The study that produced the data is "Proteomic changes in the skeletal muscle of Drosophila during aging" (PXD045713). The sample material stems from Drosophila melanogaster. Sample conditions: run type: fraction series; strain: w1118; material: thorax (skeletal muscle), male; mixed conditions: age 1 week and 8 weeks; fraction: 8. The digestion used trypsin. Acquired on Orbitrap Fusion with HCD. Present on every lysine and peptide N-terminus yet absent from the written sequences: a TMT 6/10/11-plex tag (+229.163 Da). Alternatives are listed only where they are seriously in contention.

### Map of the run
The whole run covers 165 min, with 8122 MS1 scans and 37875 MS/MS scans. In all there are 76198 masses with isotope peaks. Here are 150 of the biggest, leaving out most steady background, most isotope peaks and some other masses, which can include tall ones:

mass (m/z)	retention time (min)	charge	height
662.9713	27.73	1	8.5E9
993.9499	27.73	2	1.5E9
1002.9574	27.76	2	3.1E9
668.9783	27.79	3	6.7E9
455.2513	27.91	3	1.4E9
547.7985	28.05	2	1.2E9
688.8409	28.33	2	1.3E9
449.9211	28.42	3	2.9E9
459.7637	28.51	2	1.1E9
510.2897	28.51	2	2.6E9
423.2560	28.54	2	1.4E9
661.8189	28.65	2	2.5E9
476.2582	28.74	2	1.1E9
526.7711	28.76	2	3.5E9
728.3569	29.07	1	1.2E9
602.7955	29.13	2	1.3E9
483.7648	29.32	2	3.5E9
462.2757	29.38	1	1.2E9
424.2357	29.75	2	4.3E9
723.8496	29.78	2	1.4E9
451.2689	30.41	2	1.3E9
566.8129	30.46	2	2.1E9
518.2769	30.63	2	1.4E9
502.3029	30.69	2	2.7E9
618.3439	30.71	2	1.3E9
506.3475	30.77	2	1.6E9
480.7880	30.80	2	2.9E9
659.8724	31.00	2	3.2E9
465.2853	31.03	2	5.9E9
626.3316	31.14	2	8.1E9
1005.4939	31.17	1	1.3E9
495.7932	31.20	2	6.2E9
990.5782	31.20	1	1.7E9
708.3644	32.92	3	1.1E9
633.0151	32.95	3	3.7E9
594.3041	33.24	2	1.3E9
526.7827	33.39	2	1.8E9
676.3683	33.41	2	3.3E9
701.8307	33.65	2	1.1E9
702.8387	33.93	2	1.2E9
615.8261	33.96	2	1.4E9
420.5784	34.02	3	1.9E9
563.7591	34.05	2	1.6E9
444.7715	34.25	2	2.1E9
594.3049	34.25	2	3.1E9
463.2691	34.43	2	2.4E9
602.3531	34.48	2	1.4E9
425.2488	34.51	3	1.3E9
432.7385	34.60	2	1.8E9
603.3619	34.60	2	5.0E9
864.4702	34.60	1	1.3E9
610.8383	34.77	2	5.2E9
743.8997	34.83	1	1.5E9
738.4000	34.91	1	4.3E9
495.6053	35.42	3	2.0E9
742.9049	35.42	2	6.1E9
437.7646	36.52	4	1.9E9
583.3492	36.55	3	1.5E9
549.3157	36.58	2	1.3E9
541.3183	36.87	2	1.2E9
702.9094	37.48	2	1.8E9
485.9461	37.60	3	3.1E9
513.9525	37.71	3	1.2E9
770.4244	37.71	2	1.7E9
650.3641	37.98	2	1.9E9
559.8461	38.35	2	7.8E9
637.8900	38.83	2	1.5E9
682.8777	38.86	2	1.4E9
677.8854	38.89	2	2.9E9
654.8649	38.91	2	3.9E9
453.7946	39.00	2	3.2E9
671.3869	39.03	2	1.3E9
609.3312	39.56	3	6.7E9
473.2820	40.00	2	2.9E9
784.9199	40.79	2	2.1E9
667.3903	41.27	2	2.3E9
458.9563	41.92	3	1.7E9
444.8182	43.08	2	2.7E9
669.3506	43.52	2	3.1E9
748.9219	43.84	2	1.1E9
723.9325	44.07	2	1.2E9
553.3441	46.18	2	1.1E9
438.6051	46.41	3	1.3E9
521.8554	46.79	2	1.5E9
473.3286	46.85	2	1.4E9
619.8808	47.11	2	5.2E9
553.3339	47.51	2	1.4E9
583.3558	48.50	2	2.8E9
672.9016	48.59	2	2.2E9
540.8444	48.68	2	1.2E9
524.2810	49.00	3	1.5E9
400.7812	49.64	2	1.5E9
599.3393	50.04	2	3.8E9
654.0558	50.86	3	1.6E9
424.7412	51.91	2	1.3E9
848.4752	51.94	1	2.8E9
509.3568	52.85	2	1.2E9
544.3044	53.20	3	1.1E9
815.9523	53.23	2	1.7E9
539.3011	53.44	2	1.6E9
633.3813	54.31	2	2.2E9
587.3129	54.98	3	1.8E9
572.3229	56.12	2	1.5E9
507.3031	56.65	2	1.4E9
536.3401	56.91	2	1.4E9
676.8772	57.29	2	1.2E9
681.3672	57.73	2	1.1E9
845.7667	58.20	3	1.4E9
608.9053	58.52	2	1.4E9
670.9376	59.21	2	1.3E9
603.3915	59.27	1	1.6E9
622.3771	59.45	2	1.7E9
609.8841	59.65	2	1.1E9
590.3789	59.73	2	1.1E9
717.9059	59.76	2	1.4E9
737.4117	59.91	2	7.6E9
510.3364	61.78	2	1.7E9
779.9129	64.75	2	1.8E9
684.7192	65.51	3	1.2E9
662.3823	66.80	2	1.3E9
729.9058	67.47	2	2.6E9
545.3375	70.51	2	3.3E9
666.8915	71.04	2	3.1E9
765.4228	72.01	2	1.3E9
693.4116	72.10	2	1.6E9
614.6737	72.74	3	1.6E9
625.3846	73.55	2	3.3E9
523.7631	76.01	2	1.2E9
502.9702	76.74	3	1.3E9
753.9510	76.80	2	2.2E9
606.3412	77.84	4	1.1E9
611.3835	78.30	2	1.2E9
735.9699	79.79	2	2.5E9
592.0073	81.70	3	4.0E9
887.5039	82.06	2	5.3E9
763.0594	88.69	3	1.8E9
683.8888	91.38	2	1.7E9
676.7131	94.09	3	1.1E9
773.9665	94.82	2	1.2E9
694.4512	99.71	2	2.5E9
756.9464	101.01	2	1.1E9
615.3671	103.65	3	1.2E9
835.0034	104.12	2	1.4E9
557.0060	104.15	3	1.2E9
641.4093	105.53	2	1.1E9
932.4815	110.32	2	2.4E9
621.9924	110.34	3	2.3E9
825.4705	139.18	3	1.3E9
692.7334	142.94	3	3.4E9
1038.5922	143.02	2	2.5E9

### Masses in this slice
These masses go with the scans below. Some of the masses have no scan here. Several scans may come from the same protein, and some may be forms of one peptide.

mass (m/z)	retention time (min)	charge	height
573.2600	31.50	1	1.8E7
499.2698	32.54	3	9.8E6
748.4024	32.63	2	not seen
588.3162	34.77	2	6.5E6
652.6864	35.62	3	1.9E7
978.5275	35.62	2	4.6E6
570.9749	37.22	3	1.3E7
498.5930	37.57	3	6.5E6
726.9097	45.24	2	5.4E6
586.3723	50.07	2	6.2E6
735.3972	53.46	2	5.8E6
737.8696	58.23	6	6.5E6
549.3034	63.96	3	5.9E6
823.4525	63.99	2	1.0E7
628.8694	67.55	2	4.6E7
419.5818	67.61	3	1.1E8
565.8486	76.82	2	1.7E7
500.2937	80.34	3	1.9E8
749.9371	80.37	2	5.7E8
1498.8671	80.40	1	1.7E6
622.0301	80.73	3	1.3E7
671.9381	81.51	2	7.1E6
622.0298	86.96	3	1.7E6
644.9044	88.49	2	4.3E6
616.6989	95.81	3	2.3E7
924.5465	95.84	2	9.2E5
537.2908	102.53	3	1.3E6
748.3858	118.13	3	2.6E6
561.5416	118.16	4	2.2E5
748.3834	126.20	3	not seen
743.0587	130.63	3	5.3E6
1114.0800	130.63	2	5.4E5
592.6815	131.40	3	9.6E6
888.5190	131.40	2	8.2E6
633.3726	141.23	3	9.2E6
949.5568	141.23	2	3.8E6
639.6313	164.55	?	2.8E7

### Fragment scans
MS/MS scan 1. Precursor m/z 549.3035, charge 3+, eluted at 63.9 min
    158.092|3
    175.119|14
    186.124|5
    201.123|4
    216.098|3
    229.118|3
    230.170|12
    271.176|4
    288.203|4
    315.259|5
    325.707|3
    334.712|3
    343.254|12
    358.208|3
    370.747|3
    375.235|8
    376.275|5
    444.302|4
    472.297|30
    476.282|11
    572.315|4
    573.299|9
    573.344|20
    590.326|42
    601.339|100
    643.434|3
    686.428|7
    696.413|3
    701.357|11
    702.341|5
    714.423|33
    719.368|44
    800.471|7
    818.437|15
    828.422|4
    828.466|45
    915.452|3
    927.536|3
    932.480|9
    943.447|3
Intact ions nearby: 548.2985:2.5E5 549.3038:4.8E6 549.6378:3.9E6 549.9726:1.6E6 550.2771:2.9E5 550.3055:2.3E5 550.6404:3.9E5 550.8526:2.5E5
ID: IEEINVENTSLR
How sure: confident, 99%
Source protein: Nucleoprotein TPR (Mgtor, A1Z8P9)
Explained peaks: [(175.119, "y1"), (288.203, "y2"), (375.235, "y3"), (476.282, "y4"), (590.326, "y5"), (719.368, "y6"), (818.437, "y7"), (932.480, "y8"), (343.254, "b1"), (472.297, "b2"), (601.339, "b3"), (714.423, "b4"), (828.466, "b5"), (927.536, "b6"), (158.092, "y1-NH3"), (271.176, "y2-NH3"), (358.208, "y3-NH3"), (572.315, "y5-H2O"), (573.299, "y5-NH3"), (701.357, "y6-H2O"), (702.341, "y6-NH3"), (915.452, "y8-NH3"), (696.413, "b4-H2O"), (315.259, "a1"), (444.302, "a2"), (573.344, "a3"), (686.428, "a4"), (800.471, "a5"), (201.123, "int. SL"), (216.098, "int. NT"), (229.118, "int. VE"), (230.170, "whole tag")]

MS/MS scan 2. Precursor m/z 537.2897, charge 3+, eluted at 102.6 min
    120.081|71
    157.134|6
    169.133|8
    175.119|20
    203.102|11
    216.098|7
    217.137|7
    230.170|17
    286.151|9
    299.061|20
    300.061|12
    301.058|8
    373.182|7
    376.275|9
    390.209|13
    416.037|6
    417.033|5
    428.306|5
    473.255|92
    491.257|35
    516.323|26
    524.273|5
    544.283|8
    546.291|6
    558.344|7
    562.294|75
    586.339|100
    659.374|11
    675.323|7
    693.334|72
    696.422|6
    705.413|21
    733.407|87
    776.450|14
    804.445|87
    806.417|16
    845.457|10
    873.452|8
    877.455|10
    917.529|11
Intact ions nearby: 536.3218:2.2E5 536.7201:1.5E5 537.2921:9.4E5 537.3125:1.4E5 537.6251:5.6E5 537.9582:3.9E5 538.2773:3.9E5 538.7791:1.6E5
ID: AGDLFAIMATSQR
How sure: confident, 99%
Source protein: RE11181p (CG18633, Q8SXK9)
Explained peaks: [(175.119, "y1"), (390.209, "y3"), (491.257, "y4"), (562.294, "y5"), (693.334, "y6"), (806.417, "y7"), (877.455, "y8"), (473.255, "b3"), (586.339, "b4"), (733.407, "b5"), (804.445, "b6"), (917.529, "b7"), (286.151, "y2-NH3"), (373.182, "y3-NH3"), (544.283, "y5-H2O"), (675.323, "y6-H2O"), (558.344, "a4"), (705.413, "a5"), (776.450, "a6"), (216.098, "int. SQ"), (120.081, "Imm-F"), (230.170, "whole tag")]

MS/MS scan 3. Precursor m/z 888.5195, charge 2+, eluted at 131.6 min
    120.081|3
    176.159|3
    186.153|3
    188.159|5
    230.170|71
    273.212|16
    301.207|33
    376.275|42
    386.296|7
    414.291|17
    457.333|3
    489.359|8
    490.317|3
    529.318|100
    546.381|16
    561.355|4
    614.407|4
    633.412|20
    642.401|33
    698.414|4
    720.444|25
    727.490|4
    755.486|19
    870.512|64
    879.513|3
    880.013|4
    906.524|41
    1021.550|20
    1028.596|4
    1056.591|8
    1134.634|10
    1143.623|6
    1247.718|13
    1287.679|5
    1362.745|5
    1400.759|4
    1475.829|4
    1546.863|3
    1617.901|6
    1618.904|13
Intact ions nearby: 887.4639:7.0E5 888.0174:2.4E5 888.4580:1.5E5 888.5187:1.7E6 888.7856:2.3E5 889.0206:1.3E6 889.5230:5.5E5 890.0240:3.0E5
ID: ALDLLDWSSGLK
How sure: confident, 99%
Source protein: GH05617p (Dmel\CG5783, Q9VJ98)
Explained peaks: [(376.275, "y1"), (489.359, "y2"), (546.381, "y3"), (633.412, "y4"), (720.444, "y5"), (906.524, "y6"), (1021.550, "y7"), (1134.634, "y8"), (1247.718, "y9"), (1362.745, "y10"), (1475.829, "y11"), (301.207, "b1"), (414.291, "b2"), (529.318, "b3"), (642.401, "b4"), (755.486, "b5"), (870.512, "b6"), (1056.591, "b7"), (1143.623, "b8"), (1287.679, "b10"), (1400.759, "b11"), (273.212, "a1"), (386.296, "a2"), (614.407, "a4"), (727.490, "a5"), (1028.596, "a7"), (879.513, "p-H2O²⁺"), (880.013, "p-NH3²⁺"), (230.170, "whole tag")]

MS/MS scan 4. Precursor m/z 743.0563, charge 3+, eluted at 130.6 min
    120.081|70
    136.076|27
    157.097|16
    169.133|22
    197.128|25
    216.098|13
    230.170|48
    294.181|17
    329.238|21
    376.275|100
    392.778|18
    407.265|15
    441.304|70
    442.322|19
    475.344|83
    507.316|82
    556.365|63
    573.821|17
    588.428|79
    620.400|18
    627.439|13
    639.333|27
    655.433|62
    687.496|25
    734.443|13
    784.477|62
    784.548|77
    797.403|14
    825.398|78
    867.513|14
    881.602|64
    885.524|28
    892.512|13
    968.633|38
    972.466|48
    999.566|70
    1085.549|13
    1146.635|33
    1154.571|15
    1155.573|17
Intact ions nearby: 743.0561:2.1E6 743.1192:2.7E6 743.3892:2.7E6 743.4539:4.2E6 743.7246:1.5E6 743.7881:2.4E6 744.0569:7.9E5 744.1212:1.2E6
ID: FFDGEFLSYGTNIMK
How sure: confident, 99%
Source protein: Innexin inx1 (ogre, P27716)
Explained peaks: [(376.275, "y1"), (507.316, "y2"), (620.400, "y3"), (734.443, "y4"), (892.512, "y6"), (639.333, "b3"), (825.398, "b5"), (972.466, "b6"), (1085.549, "b7"), (1154.571, "b8-H2O"), (797.403, "a5"), (120.081, "Imm-F"), (136.076, "Imm-Y"), (230.170, "whole tag"), (1155.573, "b8-H2O iso1")]
Probably co-isolated: VLNVETNFISPPVIVK (3+), giving b2 442.322, y2 475.344, b3 556.365, y3 588.428, b4 655.433, y4 687.496, b5 784.477, y5 784.548, y6 881.602, b6 885.524, y7 968.633, b7 999.566, b8 1146.635

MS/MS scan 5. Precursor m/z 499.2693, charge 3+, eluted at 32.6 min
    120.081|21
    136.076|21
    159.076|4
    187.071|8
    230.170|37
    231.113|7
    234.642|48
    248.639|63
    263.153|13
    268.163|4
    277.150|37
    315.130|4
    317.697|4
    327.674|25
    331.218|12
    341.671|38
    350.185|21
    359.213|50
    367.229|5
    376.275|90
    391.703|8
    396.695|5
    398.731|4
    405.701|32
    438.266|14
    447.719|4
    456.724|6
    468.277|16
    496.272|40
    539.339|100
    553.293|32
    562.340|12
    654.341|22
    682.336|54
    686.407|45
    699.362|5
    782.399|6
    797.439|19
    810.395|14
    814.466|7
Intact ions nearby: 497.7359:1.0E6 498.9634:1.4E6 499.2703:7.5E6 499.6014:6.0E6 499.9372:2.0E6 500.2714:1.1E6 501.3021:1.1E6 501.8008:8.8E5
ID: EHGEQFYK
How sure: confident, 99%
Source protein: Nucleoprotein TPR (Mgtor, A1Z8P9)
Explained peaks: [(376.275, "y1"), (539.339, "y2"), (686.407, "y3"), (814.466, "y4"), (359.213, "b1"), (496.272, "b2"), (248.639, "b2²⁺"), (553.293, "b3"), (277.150, "b3²⁺"), (682.336, "b4"), (341.671, "b4²⁺"), (810.395, "b5"), (405.701, "b5²⁺"), (797.439, "y4-NH3"), (396.695, "b5-H2O²⁺"), (331.218, "a1"), (468.277, "a2"), (654.341, "a4"), (782.399, "a5"), (159.076, "int. GE-CO"), (187.071, "int. GE"), (315.130, "int. GEQ"), (120.081, "Imm-F"), (136.076, "Imm-Y"), (230.170, "whole tag")]

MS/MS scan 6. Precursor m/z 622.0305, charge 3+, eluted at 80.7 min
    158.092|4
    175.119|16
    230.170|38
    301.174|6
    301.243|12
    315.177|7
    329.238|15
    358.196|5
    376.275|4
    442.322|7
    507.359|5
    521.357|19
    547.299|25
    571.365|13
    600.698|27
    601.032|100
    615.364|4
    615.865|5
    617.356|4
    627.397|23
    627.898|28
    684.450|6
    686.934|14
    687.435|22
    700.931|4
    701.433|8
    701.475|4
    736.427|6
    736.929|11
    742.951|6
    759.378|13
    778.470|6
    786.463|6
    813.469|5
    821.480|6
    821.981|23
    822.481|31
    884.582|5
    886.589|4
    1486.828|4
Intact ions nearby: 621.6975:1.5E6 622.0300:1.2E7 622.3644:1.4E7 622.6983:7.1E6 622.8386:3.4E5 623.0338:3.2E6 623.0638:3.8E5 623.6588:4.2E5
ID: VLELKPDFM(+15.99)AAR
How sure: confident, 99%
Source protein: LD25575p (P58IPK, Q9VHA8)
Explained peaks: [(175.119, "y1"), (329.238, "b1"), (442.322, "b2"), (571.365, "b3"), (684.450, "b4"), (521.357, "b5²⁺"), (627.397, "b7²⁺"), (700.931, "b8²⁺"), (158.092, "y1-NH3"), (547.299, "y5-CH4SO"), (759.378, "y7-CH4SO"), (301.243, "a1"), (600.698, "p-CH4SO³⁺"), (230.170, "whole tag"), (627.898, "b7²⁺ iso1")]

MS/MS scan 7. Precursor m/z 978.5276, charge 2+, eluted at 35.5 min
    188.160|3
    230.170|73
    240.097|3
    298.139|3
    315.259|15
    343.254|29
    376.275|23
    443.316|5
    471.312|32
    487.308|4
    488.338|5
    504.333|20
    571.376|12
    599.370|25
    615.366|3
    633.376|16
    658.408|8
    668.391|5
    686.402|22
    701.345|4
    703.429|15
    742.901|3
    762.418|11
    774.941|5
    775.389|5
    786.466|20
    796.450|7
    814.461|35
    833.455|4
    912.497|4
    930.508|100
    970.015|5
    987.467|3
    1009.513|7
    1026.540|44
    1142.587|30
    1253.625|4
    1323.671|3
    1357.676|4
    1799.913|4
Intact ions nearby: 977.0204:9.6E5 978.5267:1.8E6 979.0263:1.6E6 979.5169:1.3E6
ID: LQQSQPDPAEEQK
How sure: confident, 99%
Source protein: RH17559p (Tom5, Q8IRD0)
Explained peaks: [(376.275, "y1"), (504.333, "y2"), (633.376, "y3"), (762.418, "y4"), (833.455, "y5"), (930.508, "y6"), (1142.587, "y8"), (1357.676, "y10"), (343.254, "b1"), (471.312, "b2"), (599.370, "b3"), (686.402, "b4"), (814.461, "b5"), (1026.540, "b7"), (1323.671, "b10"), (487.308, "y2-NH3"), (615.366, "y3-H2O"), (912.497, "y6-H2O"), (1253.625, "y9-NH3"), (668.391, "b4-H2O"), (796.450, "b5-H2O"), (1009.513, "b7-NH3"), (315.259, "a1"), (443.316, "a2"), (571.376, "a3"), (658.408, "a4"), (786.466, "a5"), (970.015, "p-NH3²⁺"), (298.139, "int. PAE"), (230.170, "whole tag")]

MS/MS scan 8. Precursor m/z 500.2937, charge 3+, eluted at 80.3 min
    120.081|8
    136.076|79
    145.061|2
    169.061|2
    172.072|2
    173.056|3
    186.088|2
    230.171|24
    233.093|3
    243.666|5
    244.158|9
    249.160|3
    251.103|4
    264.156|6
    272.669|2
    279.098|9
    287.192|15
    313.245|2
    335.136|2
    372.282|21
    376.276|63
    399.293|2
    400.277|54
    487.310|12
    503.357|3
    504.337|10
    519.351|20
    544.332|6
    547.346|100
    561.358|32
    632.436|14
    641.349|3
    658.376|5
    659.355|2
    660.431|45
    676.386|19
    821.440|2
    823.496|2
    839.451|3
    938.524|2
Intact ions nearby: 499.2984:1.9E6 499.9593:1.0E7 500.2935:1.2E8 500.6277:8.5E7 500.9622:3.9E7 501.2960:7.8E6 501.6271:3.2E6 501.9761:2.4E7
ID: GIFLYDGQK
How sure: confident, 99%
Source protein: Trifunctional enzyme subunit alpha, mitochondrial (Mtpalpha, Q9V397)
Explained peaks: [(376.276, "y1"), (504.337, "y2"), (561.358, "y3"), (676.386, "y4"), (839.451, "y5"), (287.192, "b1"), (400.277, "b2"), (547.346, "b3"), (660.431, "b4"), (823.496, "b5"), (938.524, "b6"), (487.310, "y2-NH3"), (244.158, "y2-NH3²⁺"), (544.332, "y3-NH3"), (272.669, "y3-NH3²⁺"), (658.376, "y4-H2O"), (659.355, "y4-NH3"), (821.440, "y5-H2O"), (372.282, "a2"), (519.351, "a3"), (632.436, "a4"), (145.061, "int. DG-CO"), (173.056, "int. DG"), (186.088, "int. GQ"), (251.103, "int. YD-CO"), (279.098, "int. YD"), (120.081, "Imm-F"), (136.076, "Imm-Y"), (230.171, "whole tag")]

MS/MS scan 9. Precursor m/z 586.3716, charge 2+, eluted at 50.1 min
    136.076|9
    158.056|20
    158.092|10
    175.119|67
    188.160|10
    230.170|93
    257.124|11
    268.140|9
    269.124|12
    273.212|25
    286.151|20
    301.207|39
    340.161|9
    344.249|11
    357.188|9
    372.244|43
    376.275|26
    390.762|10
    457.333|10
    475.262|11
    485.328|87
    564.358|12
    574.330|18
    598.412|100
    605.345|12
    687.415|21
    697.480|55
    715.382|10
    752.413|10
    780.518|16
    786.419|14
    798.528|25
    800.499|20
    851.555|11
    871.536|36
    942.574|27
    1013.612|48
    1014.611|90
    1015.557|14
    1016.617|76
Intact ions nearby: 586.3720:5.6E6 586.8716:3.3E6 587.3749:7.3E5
ID: AALIVTAQR
How sure: confident, 99%
Source protein: Serine/threonine-protein kinase mTor (mTor, Q9VK45)
Explained peaks: [(175.119, "y1"), (475.262, "y4"), (574.330, "y5"), (687.415, "y6"), (800.499, "y7"), (871.536, "y8"), (301.207, "b1"), (372.244, "b2"), (485.328, "b3"), (598.412, "b4"), (697.480, "b5"), (798.528, "b6"), (158.092, "y1-NH3"), (286.151, "y2-NH3"), (357.188, "y3-NH3"), (780.518, "b6-H2O"), (851.555, "b7-H2O"), (273.212, "a1"), (344.249, "a2"), (457.333, "a3"), (230.170, "whole tag")]

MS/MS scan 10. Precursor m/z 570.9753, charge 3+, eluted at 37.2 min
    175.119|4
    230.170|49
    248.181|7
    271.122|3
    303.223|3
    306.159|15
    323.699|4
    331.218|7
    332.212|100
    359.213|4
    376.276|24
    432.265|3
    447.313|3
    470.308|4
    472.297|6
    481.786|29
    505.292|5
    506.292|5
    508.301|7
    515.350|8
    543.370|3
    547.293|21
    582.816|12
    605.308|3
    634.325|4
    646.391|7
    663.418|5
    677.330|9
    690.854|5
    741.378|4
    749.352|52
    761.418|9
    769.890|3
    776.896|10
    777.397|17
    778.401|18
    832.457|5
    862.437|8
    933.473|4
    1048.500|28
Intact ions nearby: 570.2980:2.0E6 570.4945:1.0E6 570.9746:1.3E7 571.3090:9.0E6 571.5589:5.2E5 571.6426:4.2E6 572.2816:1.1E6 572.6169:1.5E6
ID: TTDSDLADMRK
How sure: confident, 99%
Source protein: Bifunctional purine biosynthesis protein ATIC (BEST:GH11240, Q9VC18)
Explained peaks: [(376.276, "y1"), (663.418, "y3"), (332.212, "y3²⁺"), (481.786, "y6²⁺"), (582.816, "y8²⁺"), (690.854, "y10²⁺"), (331.218, "b1"), (432.265, "b2"), (547.293, "b3"), (634.325, "b4"), (749.352, "b5"), (862.437, "b6"), (933.473, "b7"), (1048.500, "b8"), (515.350, "y2-NH3"), (646.391, "y3-NH3"), (323.699, "y3-NH3²⁺"), (761.418, "y4-NH3"), (832.457, "y5-NH3"), (303.223, "a1"), (230.170, "whole tag")]

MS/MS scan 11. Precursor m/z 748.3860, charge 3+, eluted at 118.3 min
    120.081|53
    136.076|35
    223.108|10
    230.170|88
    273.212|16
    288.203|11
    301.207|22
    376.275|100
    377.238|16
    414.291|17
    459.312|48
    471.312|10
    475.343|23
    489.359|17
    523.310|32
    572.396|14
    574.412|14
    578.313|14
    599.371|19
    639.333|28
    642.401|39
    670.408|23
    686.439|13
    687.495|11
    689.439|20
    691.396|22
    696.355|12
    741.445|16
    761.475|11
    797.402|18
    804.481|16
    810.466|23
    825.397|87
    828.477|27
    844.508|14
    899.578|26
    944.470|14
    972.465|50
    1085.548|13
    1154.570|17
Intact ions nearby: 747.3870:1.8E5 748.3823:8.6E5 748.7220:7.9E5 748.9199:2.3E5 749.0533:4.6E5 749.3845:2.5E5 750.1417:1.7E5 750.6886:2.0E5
Against scan 4, the neutral mass is about 15.99 Da heavier. Shared peaks include scan 4's b3, b5, b6, b7 and y1. Moved by the same mass: scan 4's y2 to 523.310.
ID: FFDGEFLSYGTNIM(+15.99)K
How sure: confident, 99%
Source protein: Innexin inx1 (ogre, P27716)
Explained peaks: [(376.275, "y1"), (523.310, "y2"), (377.238, "b1"), (639.333, "b3"), (696.355, "b4"), (825.397, "b5"), (972.465, "b6"), (1085.548, "b7"), (459.312, "y2-CH4SO"), (572.396, "y3-CH4SO"), (686.439, "y4-CH4SO"), (844.508, "y6-CH4SO"), (1154.570, "b8-H2O"), (797.402, "a5"), (944.470, "a6"), (120.081, "Imm-F"), (136.076, "Imm-Y"), (230.170, "whole tag")]

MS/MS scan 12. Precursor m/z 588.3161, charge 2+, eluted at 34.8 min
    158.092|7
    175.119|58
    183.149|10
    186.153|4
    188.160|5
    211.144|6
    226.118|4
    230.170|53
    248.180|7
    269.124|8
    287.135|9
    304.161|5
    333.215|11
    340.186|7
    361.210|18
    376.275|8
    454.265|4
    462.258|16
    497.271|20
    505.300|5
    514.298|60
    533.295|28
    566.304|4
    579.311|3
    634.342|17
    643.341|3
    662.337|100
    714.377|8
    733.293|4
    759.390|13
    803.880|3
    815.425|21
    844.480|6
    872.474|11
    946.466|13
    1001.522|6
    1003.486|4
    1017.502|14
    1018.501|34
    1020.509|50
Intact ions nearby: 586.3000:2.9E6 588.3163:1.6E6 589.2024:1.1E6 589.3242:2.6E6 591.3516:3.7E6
ID: MTAEPIER
How sure: confident, 99%
Source protein: Probable cytochrome P450 6a21 (Cyp6a21, Q9V774)
Explained peaks: [(175.119, "y1"), (304.161, "y2"), (514.298, "y4"), (643.341, "y5"), (714.377, "y6"), (815.425, "y7"), (361.210, "b1"), (462.258, "b2"), (533.295, "b3"), (662.337, "b4"), (759.390, "b5"), (872.474, "b6"), (1001.522, "b7"), (158.092, "y1-NH3"), (287.135, "y2-NH3"), (497.271, "y4-NH3"), (333.215, "a1"), (505.300, "a3"), (634.342, "a4"), (844.480, "a6"), (579.311, "p-H2O²⁺"), (183.149, "int. PI-CO"), (211.144, "int. PI"), (340.186, "int. EPI"), (230.170, "whole tag")]

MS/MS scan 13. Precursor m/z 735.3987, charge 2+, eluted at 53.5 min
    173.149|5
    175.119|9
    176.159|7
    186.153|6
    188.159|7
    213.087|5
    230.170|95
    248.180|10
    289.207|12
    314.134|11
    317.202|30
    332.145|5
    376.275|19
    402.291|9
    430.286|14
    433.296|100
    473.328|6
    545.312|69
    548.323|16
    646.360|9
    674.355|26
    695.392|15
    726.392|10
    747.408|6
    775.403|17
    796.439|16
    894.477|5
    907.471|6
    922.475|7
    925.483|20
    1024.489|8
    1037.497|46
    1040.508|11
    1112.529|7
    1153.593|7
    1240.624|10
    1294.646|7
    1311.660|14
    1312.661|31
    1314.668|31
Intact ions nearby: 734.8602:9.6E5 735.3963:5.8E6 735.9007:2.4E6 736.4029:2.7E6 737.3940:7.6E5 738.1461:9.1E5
ID: SLDETFDGK
How sure: confident, 99%
Source protein: Serine/threonine-protein kinase mTor (mTor, Q9VK45)
Explained peaks: [(376.275, "y1"), (433.296, "y2"), (548.323, "y3"), (695.392, "y4"), (796.439, "y5"), (925.483, "y6"), (1040.508, "y7"), (1153.593, "y8"), (317.202, "b1"), (430.286, "b2"), (545.312, "b3"), (674.355, "b4"), (775.403, "b5"), (922.475, "b6"), (1037.497, "b7"), (907.471, "y6-H2O"), (289.207, "a1"), (402.291, "a2"), (646.360, "a4"), (747.408, "a5"), (894.477, "a6"), (726.392, "p-H2O²⁺"), (230.170, "whole tag")]

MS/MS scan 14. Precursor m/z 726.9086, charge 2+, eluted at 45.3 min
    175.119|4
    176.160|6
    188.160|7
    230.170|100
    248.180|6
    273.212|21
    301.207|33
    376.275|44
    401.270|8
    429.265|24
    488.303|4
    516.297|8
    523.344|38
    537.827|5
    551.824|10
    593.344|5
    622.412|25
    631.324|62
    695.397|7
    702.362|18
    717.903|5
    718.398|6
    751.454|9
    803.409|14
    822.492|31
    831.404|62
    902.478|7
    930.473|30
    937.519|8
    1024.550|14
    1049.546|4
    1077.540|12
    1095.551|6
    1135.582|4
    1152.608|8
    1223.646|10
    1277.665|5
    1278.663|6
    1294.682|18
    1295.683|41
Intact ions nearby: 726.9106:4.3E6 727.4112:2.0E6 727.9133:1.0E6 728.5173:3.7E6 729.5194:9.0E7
ID: AQSDAEVFK
How sure: confident, 99%
Source protein: Ribosome biogenesis protein NSA2 homolog (Ip259, O76994)
Explained peaks: [(376.275, "y1"), (523.344, "y2"), (622.412, "y3"), (751.454, "y4"), (822.492, "y5"), (937.519, "y6"), (1024.550, "y7"), (1152.608, "y8"), (301.207, "b1"), (429.265, "b2"), (516.297, "b3"), (631.324, "b4"), (702.362, "b5"), (831.404, "b6"), (930.473, "b7"), (1077.540, "b8"), (1135.582, "y8-NH3"), (273.212, "a1"), (401.270, "a2"), (488.303, "a3"), (803.409, "a6"), (902.478, "a7"), (1049.546, "a8"), (717.903, "p-H2O²⁺"), (718.398, "p-NH3²⁺"), (230.170, "whole tag")]

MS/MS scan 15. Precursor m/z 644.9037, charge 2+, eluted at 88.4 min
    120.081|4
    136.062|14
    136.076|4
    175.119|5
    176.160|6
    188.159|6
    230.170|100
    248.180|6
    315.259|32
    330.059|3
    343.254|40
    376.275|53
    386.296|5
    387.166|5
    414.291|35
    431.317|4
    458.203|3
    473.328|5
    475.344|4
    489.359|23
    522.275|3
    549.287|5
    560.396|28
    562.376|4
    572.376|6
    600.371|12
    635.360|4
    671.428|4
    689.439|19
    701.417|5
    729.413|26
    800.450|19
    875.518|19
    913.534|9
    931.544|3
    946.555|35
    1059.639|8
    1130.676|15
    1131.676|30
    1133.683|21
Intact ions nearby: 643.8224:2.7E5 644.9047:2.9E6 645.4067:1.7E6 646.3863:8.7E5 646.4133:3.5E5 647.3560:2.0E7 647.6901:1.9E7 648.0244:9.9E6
ID: IAWEALK
How sure: probable, 95%
Source protein: Pre-mRNA-splicing factor CWC22 homolog (ncm, Q9VJ87)
Explained peaks: [(376.275, "y1"), (489.359, "y2"), (560.396, "y3"), (689.439, "y4"), (875.518, "y5"), (946.555, "y6"), (343.254, "b1"), (414.291, "b2"), (600.371, "b3"), (729.413, "b4"), (800.450, "b5"), (913.534, "b6"), (671.428, "y4-H2O"), (315.259, "a1"), (386.296, "a2"), (572.376, "a3"), (701.417, "a4"), (387.166, "int. AWE"), (458.203, "int. AWEA"), (230.170, "whole tag")]

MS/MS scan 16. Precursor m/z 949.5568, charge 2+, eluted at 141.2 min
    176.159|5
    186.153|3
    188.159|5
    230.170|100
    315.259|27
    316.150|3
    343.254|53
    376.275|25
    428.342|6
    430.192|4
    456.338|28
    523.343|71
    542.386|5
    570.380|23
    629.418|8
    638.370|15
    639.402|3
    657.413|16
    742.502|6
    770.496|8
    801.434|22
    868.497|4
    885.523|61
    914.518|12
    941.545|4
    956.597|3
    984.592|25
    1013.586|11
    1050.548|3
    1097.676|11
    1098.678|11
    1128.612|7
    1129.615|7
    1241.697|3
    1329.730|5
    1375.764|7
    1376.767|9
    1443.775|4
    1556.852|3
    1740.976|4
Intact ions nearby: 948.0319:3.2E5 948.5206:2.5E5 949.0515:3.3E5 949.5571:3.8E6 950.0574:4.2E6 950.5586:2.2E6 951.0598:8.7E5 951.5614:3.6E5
ID: LLNSLDVIYDFK
How sure: confident, 99%
Source protein: 26S proteasome non-ATPase regulatory subunit 5 (CG12096, Q9VYG1)
Explained peaks: [(376.275, "y1"), (523.343, "y2"), (638.370, "y3"), (801.434, "y4"), (914.518, "y5"), (1013.586, "y6"), (1128.612, "y7"), (1241.697, "y8"), (343.254, "b1"), (456.338, "b2"), (570.380, "b3"), (657.413, "b4"), (770.496, "b5"), (885.523, "b6"), (984.592, "b7"), (1097.676, "b8"), (1375.764, "b10"), (639.402, "b4-H2O"), (868.497, "b6-NH3"), (315.259, "a1"), (428.342, "a2"), (542.386, "a3"), (629.418, "a4"), (742.502, "a5"), (956.597, "a7"), (316.150, "int. SLD"), (430.192, "int. NSLD"), (230.170, "whole tag"), (1098.678, "b8 iso1"), (1129.615, "y7 iso1"), (1376.767, "b10 iso1")]

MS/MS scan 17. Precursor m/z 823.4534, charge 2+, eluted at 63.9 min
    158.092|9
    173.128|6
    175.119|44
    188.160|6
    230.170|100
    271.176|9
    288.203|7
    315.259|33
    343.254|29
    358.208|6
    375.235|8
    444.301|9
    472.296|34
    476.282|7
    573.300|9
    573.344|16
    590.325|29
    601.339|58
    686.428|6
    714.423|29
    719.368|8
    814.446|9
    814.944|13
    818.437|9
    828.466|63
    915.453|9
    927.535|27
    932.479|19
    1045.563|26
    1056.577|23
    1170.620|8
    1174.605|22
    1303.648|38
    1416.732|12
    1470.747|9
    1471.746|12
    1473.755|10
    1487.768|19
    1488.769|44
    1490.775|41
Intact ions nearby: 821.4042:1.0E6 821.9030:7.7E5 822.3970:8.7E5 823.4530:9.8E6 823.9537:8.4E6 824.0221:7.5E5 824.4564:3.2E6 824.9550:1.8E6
The same neutral mass as scan 1, in a different charge state and at about the same time. The peaks in common include that scan's y1, y2, y3, y4, y5, y6, y7 and y8.
ID: IEEINVENTSLR
How sure: confident, 99%
Source protein: Nucleoprotein TPR (Mgtor, A1Z8P9)
Explained peaks: [(175.119, "y1"), (288.203, "y2"), (375.235, "y3"), (476.282, "y4"), (590.325, "y5"), (719.368, "y6"), (818.437, "y7"), (932.479, "y8"), (1045.563, "y9"), (1174.605, "y10"), (1303.648, "y11"), (343.254, "b1"), (472.296, "b2"), (601.339, "b3"), (714.423, "b4"), (828.466, "b5"), (927.535, "b6"), (1056.577, "b7"), (1170.620, "b8"), (158.092, "y1-NH3"), (271.176, "y2-NH3"), (358.208, "y3-NH3"), (573.300, "y5-NH3"), (915.453, "y8-NH3"), (315.259, "a1"), (444.301, "a2"), (573.344, "a3"), (686.428, "a4"), (814.446, "p-H2O²⁺"), (814.944, "p-NH3²⁺"), (230.170, "whole tag")]

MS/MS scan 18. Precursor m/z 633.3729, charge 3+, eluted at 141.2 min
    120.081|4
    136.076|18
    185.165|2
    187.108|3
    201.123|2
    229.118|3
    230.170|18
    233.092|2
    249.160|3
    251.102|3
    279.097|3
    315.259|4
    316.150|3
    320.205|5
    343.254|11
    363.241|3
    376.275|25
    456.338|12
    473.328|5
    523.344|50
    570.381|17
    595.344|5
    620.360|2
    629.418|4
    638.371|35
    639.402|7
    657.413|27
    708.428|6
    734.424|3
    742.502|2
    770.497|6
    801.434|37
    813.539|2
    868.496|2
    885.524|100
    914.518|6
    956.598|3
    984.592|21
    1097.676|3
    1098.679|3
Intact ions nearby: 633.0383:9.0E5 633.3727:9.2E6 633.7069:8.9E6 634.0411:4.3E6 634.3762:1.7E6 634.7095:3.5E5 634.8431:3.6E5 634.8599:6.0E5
The same neutral mass as scan 16, in a different charge state and at about the same time. The peaks in common include that scan's b6, b7, b8, y1, y2, y3, y4 and y5.
ID: LLNSLDVIYDFK
How sure: confident, 99%
Source protein: 26S proteasome non-ATPase regulatory subunit 5 (CG12096, Q9VYG1)
Explained peaks: [(376.275, "y1"), (523.344, "y2"), (638.371, "y3"), (801.434, "y4"), (914.518, "y5"), (343.254, "b1"), (456.338, "b2"), (570.381, "b3"), (657.413, "b4"), (770.497, "b5"), (885.524, "b6"), (984.592, "b7"), (1097.676, "b8"), (620.360, "y3-H2O"), (639.402, "b4-H2O"), (868.496, "b6-NH3"), (315.259, "a1"), (629.418, "a4"), (742.502, "a5"), (956.598, "a7"), (201.123, "int. SL"), (229.118, "int. LD"), (251.102, "int. YD-CO"), (279.097, "int. YD"), (316.150, "int. SLD"), (120.081, "Imm-F"), (136.076, "Imm-Y"), (230.170, "whole tag"), (1098.679, "b8 iso1")]

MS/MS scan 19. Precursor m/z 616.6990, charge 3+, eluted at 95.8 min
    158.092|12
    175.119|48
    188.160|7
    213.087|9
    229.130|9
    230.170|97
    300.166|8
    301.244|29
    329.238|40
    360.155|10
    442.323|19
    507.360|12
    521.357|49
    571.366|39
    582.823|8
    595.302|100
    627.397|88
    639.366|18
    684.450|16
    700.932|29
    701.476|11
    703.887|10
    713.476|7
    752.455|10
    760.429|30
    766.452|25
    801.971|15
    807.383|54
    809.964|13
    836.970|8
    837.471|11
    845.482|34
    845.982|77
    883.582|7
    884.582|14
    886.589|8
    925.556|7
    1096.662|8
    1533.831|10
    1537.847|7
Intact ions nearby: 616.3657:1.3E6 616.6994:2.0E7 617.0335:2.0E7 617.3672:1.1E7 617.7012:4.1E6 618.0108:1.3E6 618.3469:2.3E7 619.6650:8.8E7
Compared with scan 6, the neutral mass is about 15.99 Da lighter. The peaks in common include that scan's b1, b2, b3, b4, b5²⁺, b7²⁺, b8²⁺ and y1.
ID: VLELKPDFMAAR
How sure: confident, 99%
Source protein: LD25575p (P58IPK, Q9VHA8)
Explained peaks: [(175.119, "y1"), (595.302, "y5"), (807.383, "y7"), (582.823, "y8²⁺"), (639.366, "y9²⁺"), (703.887, "y10²⁺"), (760.429, "y11²⁺"), (329.238, "b1"), (442.323, "b2"), (571.366, "b3"), (684.450, "b4"), (521.357, "b5²⁺"), (627.397, "b7²⁺"), (700.932, "b8²⁺"), (766.452, "b9²⁺"), (801.971, "b10²⁺"), (158.092, "y1-NH3"), (229.130, "y2-NH3"), (300.166, "y3-NH3"), (301.244, "a1"), (213.087, "int. PD"), (360.155, "int. PDF"), (713.476, "int. LELK"), (230.170, "whole tag")]

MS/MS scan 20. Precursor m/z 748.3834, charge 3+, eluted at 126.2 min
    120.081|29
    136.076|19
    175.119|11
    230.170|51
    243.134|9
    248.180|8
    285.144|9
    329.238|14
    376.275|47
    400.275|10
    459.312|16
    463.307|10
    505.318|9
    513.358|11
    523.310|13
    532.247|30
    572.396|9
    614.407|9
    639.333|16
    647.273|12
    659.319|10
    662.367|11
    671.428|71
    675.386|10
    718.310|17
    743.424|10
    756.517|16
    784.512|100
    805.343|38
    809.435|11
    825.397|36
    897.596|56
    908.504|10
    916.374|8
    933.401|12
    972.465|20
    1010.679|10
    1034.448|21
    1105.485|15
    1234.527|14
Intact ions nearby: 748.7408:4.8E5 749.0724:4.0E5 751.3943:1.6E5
The same precursor as scan 11, but 8 min later. The peaks in common include scan 11's b3, b5, b6, y1 and y2.
ID: FFDGEFLSYGTNIM(+15.99)K
How sure: probable, 90%
Source protein: Innexin inx1 (ogre, P27716)
Explained peaks: [(376.275, "y1"), (523.310, "y2"), (908.504, "y6"), (639.333, "b3"), (825.397, "b5"), (972.465, "b6"), (459.312, "y2-CH4SO"), (572.396, "y3-CH4SO"), (120.081, "Imm-F"), (136.076, "Imm-Y"), (230.170, "whole tag")]

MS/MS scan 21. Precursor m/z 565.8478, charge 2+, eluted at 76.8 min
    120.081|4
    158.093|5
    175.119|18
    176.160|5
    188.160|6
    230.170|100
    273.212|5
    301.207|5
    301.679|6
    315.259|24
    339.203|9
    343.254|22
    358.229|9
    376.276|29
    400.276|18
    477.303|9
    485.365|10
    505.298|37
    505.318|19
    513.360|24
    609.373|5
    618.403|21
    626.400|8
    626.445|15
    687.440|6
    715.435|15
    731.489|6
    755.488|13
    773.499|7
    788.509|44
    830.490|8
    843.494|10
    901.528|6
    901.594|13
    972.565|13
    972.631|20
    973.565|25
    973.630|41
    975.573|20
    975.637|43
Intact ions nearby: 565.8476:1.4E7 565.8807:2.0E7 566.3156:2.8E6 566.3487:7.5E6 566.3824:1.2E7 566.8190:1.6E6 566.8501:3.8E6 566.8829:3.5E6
ID: AGFPLQLR
How sure: confident, 99%
Source protein: Ran GTPase-activating protein (RanGAP, Q9VIW3)
Explained peaks: [(175.119, "y1"), (626.400, "y5"), (830.490, "y7"), (301.207, "b1"), (358.229, "b2"), (505.298, "b3"), (715.435, "b5"), (843.494, "b6"), (158.093, "y1-NH3"), (609.373, "y5-NH3"), (273.212, "a1"), (477.303, "a3"), (687.440, "a5"), (120.081, "Imm-F"), (230.170, "whole tag")]

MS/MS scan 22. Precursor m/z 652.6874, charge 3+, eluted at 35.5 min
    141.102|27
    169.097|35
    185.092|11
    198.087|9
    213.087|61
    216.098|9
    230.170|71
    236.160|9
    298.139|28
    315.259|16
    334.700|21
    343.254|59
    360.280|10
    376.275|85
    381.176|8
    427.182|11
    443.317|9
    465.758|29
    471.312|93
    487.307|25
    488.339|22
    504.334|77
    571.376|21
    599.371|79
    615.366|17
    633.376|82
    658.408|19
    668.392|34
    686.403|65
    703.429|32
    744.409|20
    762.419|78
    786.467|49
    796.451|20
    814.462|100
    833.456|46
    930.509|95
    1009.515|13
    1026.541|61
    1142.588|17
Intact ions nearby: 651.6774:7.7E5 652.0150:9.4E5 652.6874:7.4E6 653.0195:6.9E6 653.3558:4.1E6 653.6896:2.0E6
The same neutral mass as scan 7, in a different charge state and at about the same time. The peaks in common include that scan's b7, y1, y2, y3, y4, y5, y6 and y8.
ID: LQQSQPDPAEEQK
How sure: confident, 99%
Source protein: RH17559p (Tom5, Q8IRD0)
Explained peaks: [(376.275, "y1"), (504.334, "y2"), (633.376, "y3"), (762.419, "y4"), (833.456, "y5"), (930.509, "y6"), (465.758, "y6²⁺"), (1142.588, "y8"), (343.254, "b1"), (471.312, "b2"), (599.371, "b3"), (686.403, "b4"), (814.462, "b5"), (1026.541, "b7"), (487.307, "y2-NH3"), (615.366, "y3-H2O"), (744.409, "y4-H2O"), (668.392, "b4-H2O"), (796.451, "b5-H2O"), (1009.515, "b7-NH3"), (315.259, "a1"), (443.317, "a2"), (571.376, "a3"), (658.408, "a4"), (786.467, "a5"), (141.102, "int. PA-CO"), (169.097, "int. PA"), (185.092, "int. PD-CO"), (198.087, "int. QS-H2O"), (213.087, "int. PD"), (216.098, "int. QS"), (298.139, "int. PAE"), (381.176, "int. PDPA"), (427.182, "int. PAEE"), (230.170, "whole tag")]

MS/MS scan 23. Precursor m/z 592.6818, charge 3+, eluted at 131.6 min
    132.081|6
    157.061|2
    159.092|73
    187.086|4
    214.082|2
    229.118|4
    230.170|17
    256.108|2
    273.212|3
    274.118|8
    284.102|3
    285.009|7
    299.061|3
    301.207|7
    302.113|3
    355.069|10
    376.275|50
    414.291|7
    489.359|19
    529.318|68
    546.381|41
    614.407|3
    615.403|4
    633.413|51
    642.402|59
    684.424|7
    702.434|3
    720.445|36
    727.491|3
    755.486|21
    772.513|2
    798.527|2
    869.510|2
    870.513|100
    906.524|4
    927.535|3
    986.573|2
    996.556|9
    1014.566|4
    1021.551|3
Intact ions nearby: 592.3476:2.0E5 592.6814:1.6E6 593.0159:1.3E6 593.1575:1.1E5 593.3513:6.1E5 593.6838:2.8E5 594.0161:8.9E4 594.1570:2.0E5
Same neutral mass as scan 3, at another charge and at about the same time. The peaks in common include that scan's b6, y1, y2, y3, y4, y5, y6 and y7.
ID: ALDLLDWSSGLK
How sure: confident, 99%
Source protein: GH05617p (Dmel\CG5783, Q9VJ98)
Explained peaks: [(376.275, "y1"), (489.359, "y2"), (546.381, "y3"), (633.413, "y4"), (720.445, "y5"), (906.524, "y6"), (1021.551, "y7"), (301.207, "b1"), (414.291, "b2"), (529.318, "b3"), (642.402, "b4"), (755.486, "b5"), (870.513, "b6"), (615.403, "y4-H2O"), (702.434, "y5-H2O"), (273.212, "a1"), (614.407, "a4"), (727.491, "a5"), (229.118, "int. LD"), (256.108, "int. WS-H2O"), (274.118, "int. WS"), (302.113, "int. DW"), (159.092, "Imm-W"), (230.170, "whole tag")]

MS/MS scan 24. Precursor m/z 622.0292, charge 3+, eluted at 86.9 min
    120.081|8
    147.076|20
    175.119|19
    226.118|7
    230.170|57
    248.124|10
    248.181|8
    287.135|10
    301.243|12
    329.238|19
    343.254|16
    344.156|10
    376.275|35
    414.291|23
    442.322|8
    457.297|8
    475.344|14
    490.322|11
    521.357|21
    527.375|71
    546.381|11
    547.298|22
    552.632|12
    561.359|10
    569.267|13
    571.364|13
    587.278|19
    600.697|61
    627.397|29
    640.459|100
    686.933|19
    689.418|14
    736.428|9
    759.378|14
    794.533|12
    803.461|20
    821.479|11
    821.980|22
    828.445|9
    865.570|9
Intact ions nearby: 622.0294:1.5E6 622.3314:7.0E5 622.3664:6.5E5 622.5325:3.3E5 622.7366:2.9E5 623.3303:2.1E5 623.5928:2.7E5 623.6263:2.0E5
The same precursor as scan 6, but 6 min later. Shared peaks include that scan's b1, b2, b3, b5²⁺, b7²⁺ and y1.
ID: VLELKPDFM(+15.99)AAR
How sure: confident, 98%
Source protein: LD25575p (P58IPK, Q9VHA8)
Explained peaks: [(175.119, "y1"), (329.238, "b1"), (442.322, "b2"), (571.364, "b3"), (521.357, "b5²⁺"), (627.397, "b7²⁺"), (547.298, "y5-CH4SO"), (759.378, "y7-CH4SO"), (301.243, "a1"), (600.697, "p-CH4SO³⁺"), (120.081, "Imm-F"), (230.170, "whole tag")]

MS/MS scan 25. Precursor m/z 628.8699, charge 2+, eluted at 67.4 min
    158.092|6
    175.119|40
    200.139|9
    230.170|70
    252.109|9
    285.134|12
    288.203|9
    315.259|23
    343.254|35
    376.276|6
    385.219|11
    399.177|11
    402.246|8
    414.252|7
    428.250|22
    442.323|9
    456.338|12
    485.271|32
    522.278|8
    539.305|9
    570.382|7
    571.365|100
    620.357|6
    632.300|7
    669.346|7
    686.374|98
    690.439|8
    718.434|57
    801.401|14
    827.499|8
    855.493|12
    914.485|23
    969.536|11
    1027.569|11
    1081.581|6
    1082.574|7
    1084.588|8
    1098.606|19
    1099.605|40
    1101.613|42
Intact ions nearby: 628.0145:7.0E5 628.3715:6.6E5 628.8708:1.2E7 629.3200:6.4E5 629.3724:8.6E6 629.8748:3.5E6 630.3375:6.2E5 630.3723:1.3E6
ID: LLDFHNIR
How sure: confident, 99%
Source protein: Small ribosomal subunit protein eS17 (RpS17, P17704)
Explained peaks: [(175.119, "y1"), (288.203, "y2"), (402.246, "y3"), (539.305, "y4"), (686.374, "y5"), (801.401, "y6"), (914.485, "y7"), (343.254, "b1"), (456.338, "b2"), (571.365, "b3"), (718.434, "b4"), (855.493, "b5"), (428.250, "b5²⁺"), (969.536, "b6"), (485.271, "b6²⁺"), (158.092, "y1-NH3"), (385.219, "y3-NH3"), (522.278, "y4-NH3"), (669.346, "y5-NH3"), (315.259, "a1"), (690.439, "a4"), (827.499, "a5"), (620.357, "p-NH3²⁺"), (252.109, "int. HN"), (285.134, "int. FH"), (399.177, "int. FHN"), (230.170, "whole tag")]

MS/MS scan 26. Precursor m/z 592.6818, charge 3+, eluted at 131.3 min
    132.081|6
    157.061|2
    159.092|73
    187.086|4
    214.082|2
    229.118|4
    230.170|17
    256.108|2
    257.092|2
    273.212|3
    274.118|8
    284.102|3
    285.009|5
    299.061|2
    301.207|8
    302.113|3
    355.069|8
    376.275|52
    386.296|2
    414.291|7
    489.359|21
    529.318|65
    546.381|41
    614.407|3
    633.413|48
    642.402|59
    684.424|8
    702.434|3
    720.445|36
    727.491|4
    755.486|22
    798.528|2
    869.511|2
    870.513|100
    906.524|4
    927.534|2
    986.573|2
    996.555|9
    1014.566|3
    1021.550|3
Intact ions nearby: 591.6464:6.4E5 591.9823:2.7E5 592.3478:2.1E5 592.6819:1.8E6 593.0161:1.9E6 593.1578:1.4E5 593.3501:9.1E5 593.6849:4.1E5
The same precursor as scan 23 and at about the same time. Recurring here: scan 23's b6, y1, y2, y3, y4, y5, y6 and y7.
ID: ALDLLDWSSGLK
How sure: confident, 99%
Source protein: GH05617p (Dmel\CG5783, Q9VJ98)
Explained peaks: [(376.275, "y1"), (489.359, "y2"), (546.381, "y3"), (633.413, "y4"), (720.445, "y5"), (906.524, "y6"), (1021.550, "y7"), (301.207, "b1"), (414.291, "b2"), (529.318, "b3"), (642.402, "b4"), (755.486, "b5"), (870.513, "b6"), (702.434, "y5-H2O"), (273.212, "a1"), (386.296, "a2"), (614.407, "a4"), (727.491, "a5"), (229.118, "int. LD"), (256.108, "int. WS-H2O"), (274.118, "int. WS"), (302.113, "int. DW"), (159.092, "Imm-W"), (230.170, "whole tag")]

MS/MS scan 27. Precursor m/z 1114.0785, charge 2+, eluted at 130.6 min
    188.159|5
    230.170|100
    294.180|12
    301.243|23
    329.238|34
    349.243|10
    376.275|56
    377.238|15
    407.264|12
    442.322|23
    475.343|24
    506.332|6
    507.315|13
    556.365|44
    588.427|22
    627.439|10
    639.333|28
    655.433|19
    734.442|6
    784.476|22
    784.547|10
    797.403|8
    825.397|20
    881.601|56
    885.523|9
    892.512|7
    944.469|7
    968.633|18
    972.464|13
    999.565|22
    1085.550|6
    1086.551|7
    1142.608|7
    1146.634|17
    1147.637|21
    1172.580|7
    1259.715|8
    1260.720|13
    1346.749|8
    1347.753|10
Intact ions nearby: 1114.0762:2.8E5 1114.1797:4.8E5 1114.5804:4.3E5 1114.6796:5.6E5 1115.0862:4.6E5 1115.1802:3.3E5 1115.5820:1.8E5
Same neutral mass as scan 4, at another charge and at about the same time. Recurring here: that scan's b3, b5, b6, b7, y1, y2, y4 and y6.
ID: FFDGEFLSYGTNIMK
How sure: confident, 99%
Source protein: Innexin inx1 (ogre, P27716)
Explained peaks: [(376.275, "y1"), (507.315, "y2"), (734.442, "y4"), (892.512, "y6"), (1142.608, "y8"), (377.238, "b1"), (639.333, "b3"), (825.397, "b5"), (972.464, "b6"), (1085.550, "b7"), (1172.580, "b8"), (349.243, "a1"), (797.403, "a5"), (944.469, "a6"), (230.170, "whole tag"), (1086.551, "b7 iso1")]
Probably co-isolated: VLNVETNFISPPVIVK (2+), giving b2 442.322, y2 475.343, b3 556.365, y3 588.427, b4 655.433, b5 784.476, y5 784.547, y6 881.601, b6 885.523, y7 968.633, b7 999.565, b8 1146.634, b9 1259.715, b10 1346.749

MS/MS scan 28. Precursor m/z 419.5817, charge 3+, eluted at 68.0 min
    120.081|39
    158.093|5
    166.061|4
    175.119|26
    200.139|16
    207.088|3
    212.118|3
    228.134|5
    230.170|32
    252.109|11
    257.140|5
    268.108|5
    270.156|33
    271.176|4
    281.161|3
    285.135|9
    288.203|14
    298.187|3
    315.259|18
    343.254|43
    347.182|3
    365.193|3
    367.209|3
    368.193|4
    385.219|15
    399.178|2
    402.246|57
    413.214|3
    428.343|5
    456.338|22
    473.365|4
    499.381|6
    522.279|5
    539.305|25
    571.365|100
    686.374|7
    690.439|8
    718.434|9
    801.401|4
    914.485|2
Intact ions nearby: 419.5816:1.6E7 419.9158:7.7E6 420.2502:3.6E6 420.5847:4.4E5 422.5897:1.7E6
Same neutral mass as scan 25, at another charge. The peaks in common include scan 25's b4, y1, y2, y3, y4, y5, y6 and y7.
ID: LLDFHNIR
How sure: confident, 99%
Source protein: Small ribosomal subunit protein eS17 (RpS17, P17704)
Explained peaks: [(175.119, "y1"), (288.203, "y2"), (402.246, "y3"), (539.305, "y4"), (270.156, "y4²⁺"), (686.374, "y5"), (801.401, "y6"), (914.485, "y7"), (343.254, "b1"), (456.338, "b2"), (571.365, "b3"), (718.434, "b4"), (158.093, "y1-NH3"), (271.176, "y2-NH3"), (385.219, "y3-NH3"), (522.279, "y4-NH3"), (315.259, "a1"), (428.343, "a2"), (690.439, "a4"), (200.139, "int. NI-CO"), (228.134, "int. NI"), (252.109, "int. HN"), (257.140, "int. FH-CO"), (285.135, "int. FH"), (365.193, "int. HNI"), (399.178, "int. FHN"), (120.081, "Imm-F"), (230.170, "whole tag")]

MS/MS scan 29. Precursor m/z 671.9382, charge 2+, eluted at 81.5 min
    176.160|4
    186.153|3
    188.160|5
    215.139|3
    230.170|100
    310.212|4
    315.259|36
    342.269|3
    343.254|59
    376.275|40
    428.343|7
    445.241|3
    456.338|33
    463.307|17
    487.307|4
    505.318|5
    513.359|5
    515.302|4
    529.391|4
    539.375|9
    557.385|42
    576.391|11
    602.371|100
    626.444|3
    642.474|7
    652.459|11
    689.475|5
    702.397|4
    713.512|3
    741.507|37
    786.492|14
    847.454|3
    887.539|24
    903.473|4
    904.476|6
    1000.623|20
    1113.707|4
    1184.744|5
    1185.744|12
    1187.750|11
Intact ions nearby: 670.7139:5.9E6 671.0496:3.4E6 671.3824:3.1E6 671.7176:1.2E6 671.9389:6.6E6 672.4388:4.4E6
ID: IITLAPEK
How sure: confident, 99%
Source protein: N-acetylglucosamine-6-phosphate deacetylase (CG17065, Q9VR81)
Explained peaks: [(376.275, "y1"), (505.318, "y2"), (602.371, "y3"), (786.492, "y5"), (887.539, "y6"), (1000.623, "y7"), (343.254, "b1"), (456.338, "b2"), (557.385, "b3"), (741.507, "b5"), (487.307, "y2-H2O"), (539.375, "b3-H2O"), (652.459, "b4-H2O"), (315.259, "a1"), (428.343, "a2"), (529.391, "a3"), (713.512, "a5"), (215.139, "int. IT"), (230.170, "whole tag")]

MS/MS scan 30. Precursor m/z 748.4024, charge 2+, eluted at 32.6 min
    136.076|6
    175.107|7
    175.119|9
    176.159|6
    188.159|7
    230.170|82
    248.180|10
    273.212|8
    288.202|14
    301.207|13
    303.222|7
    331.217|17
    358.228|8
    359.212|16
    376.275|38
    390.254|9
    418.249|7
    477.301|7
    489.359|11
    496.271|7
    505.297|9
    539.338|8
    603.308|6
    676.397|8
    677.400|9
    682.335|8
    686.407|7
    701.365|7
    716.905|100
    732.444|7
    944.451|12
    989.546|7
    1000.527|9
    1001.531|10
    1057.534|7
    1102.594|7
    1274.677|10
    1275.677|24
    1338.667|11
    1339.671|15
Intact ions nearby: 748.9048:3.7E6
Same neutral mass as scan 5, in a different charge state and at about the same time. The peaks in common include scan 5's b1, b2, b4, y1, y2 and y3.
ID: EHGEQFYK
How sure: confident, 99%
Source protein: Nucleoprotein TPR (Mgtor, A1Z8P9)
Explained peaks: [(376.275, "y1"), (539.338, "y2"), (686.407, "y3"), (1000.527, "y6"), (359.212, "b1"), (496.271, "b2"), (682.335, "b4"), (331.217, "a1"), (136.076, "Imm-Y"), (230.170, "whole tag"), (1001.531, "y6 iso1")]

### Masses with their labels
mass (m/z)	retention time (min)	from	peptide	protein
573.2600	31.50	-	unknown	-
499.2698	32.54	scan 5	EHGEQFYK	Mgtor
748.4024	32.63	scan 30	EHGEQFYK	Mgtor
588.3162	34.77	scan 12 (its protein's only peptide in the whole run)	MTAEPIER	Cyp6a21 (rests on one peptide)
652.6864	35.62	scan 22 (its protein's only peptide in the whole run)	LQQSQPDPAEEQK	Tom5 (rests on one peptide)
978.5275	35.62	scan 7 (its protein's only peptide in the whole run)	LQQSQPDPAEEQK	Tom5 (rests on one peptide)
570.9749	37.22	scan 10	TTDSDLADMRK	Bifunctional purine biosynthesis protein ATIC (Q9VC18)
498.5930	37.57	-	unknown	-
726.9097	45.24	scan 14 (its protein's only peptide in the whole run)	AQSDAEVFK	Ip259 (rests on one peptide)
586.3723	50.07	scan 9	AALIVTAQR	mTor
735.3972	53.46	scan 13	SLDETFDGK	mTor
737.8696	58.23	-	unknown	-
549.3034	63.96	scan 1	IEEINVENTSLR	Mgtor
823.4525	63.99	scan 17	IEEINVENTSLR	Mgtor
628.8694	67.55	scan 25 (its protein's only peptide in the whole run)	LLDFHNIR	RpS17 (rests on one peptide)
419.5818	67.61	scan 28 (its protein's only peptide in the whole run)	LLDFHNIR	RpS17 (rests on one peptide)
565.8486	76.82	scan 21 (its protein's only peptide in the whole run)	AGFPLQLR	RanGAP (rests on one peptide)
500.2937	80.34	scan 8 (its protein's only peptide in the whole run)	GIFLYDGQK	Mtpalpha (rests on one peptide)
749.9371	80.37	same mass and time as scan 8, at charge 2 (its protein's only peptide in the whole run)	GIFLYDGQK	Mtpalpha (rests on one peptide)
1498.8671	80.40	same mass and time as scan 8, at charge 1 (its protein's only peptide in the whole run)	GIFLYDGQK	Mtpalpha (rests on one peptide)
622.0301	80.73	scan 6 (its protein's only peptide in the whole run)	VLELKPDFM(+15.99)AAR	P58IPK (rests on one peptide)
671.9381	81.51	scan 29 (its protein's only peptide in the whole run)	IITLAPEK	CG17065 (rests on one peptide)
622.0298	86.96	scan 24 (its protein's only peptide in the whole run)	VLELKPDFM(+15.99)AAR	P58IPK (rests on one peptide)
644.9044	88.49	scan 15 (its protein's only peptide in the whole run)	IAWEALK	ncm (rests on one peptide)
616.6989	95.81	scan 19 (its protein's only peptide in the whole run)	VLELKPDFMAAR	P58IPK (rests on one peptide)
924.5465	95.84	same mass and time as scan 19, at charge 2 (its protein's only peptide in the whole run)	VLELKPDFMAAR	P58IPK (rests on one peptide)
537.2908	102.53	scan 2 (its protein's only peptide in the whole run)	AGDLFAIMATSQR	RE11181p (Q8SXK9) (rests on one peptide)
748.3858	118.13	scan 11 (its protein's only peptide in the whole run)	FFDGEFLSYGTNIM(+15.99)K	ogre (rests on one peptide)
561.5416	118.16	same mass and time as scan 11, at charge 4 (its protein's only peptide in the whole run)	FFDGEFLSYGTNIM(+15.99)K	ogre (rests on one peptide)
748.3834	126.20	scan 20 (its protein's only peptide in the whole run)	FFDGEFLSYGTNIM(+15.99)K	ogre (rests on one peptide)
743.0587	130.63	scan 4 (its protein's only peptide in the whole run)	FFDGEFLSYGTNIMK	ogre (rests on one peptide)
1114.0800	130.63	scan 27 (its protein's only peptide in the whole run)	FFDGEFLSYGTNIMK	ogre (rests on one peptide)
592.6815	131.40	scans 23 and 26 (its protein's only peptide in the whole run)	ALDLLDWSSGLK	GH05617p (Q9VJ98) (rests on one peptide)
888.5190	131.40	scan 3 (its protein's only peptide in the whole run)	ALDLLDWSSGLK	GH05617p (Q9VJ98) (rests on one peptide)
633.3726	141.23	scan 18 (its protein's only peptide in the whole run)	LLNSLDVIYDFK	CG12096 (rests on one peptide)
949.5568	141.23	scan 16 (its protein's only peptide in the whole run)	LLNSLDVIYDFK	CG12096 (rests on one peptide)
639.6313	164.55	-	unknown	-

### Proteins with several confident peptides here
- Scans 1, 5, 17 and 30: 2 peptides of Nucleoprotein TPR (Mgtor, A1Z8P9). These scans cover residues 959-966 and 1326-1337 of its 2346 residues.
- Scans 9 and 13: 2 peptides of Serine/threonine-protein kinase mTor (mTor, Q9VK45). These scans cover residues 202-210 and 654-662 of its 2470 residues.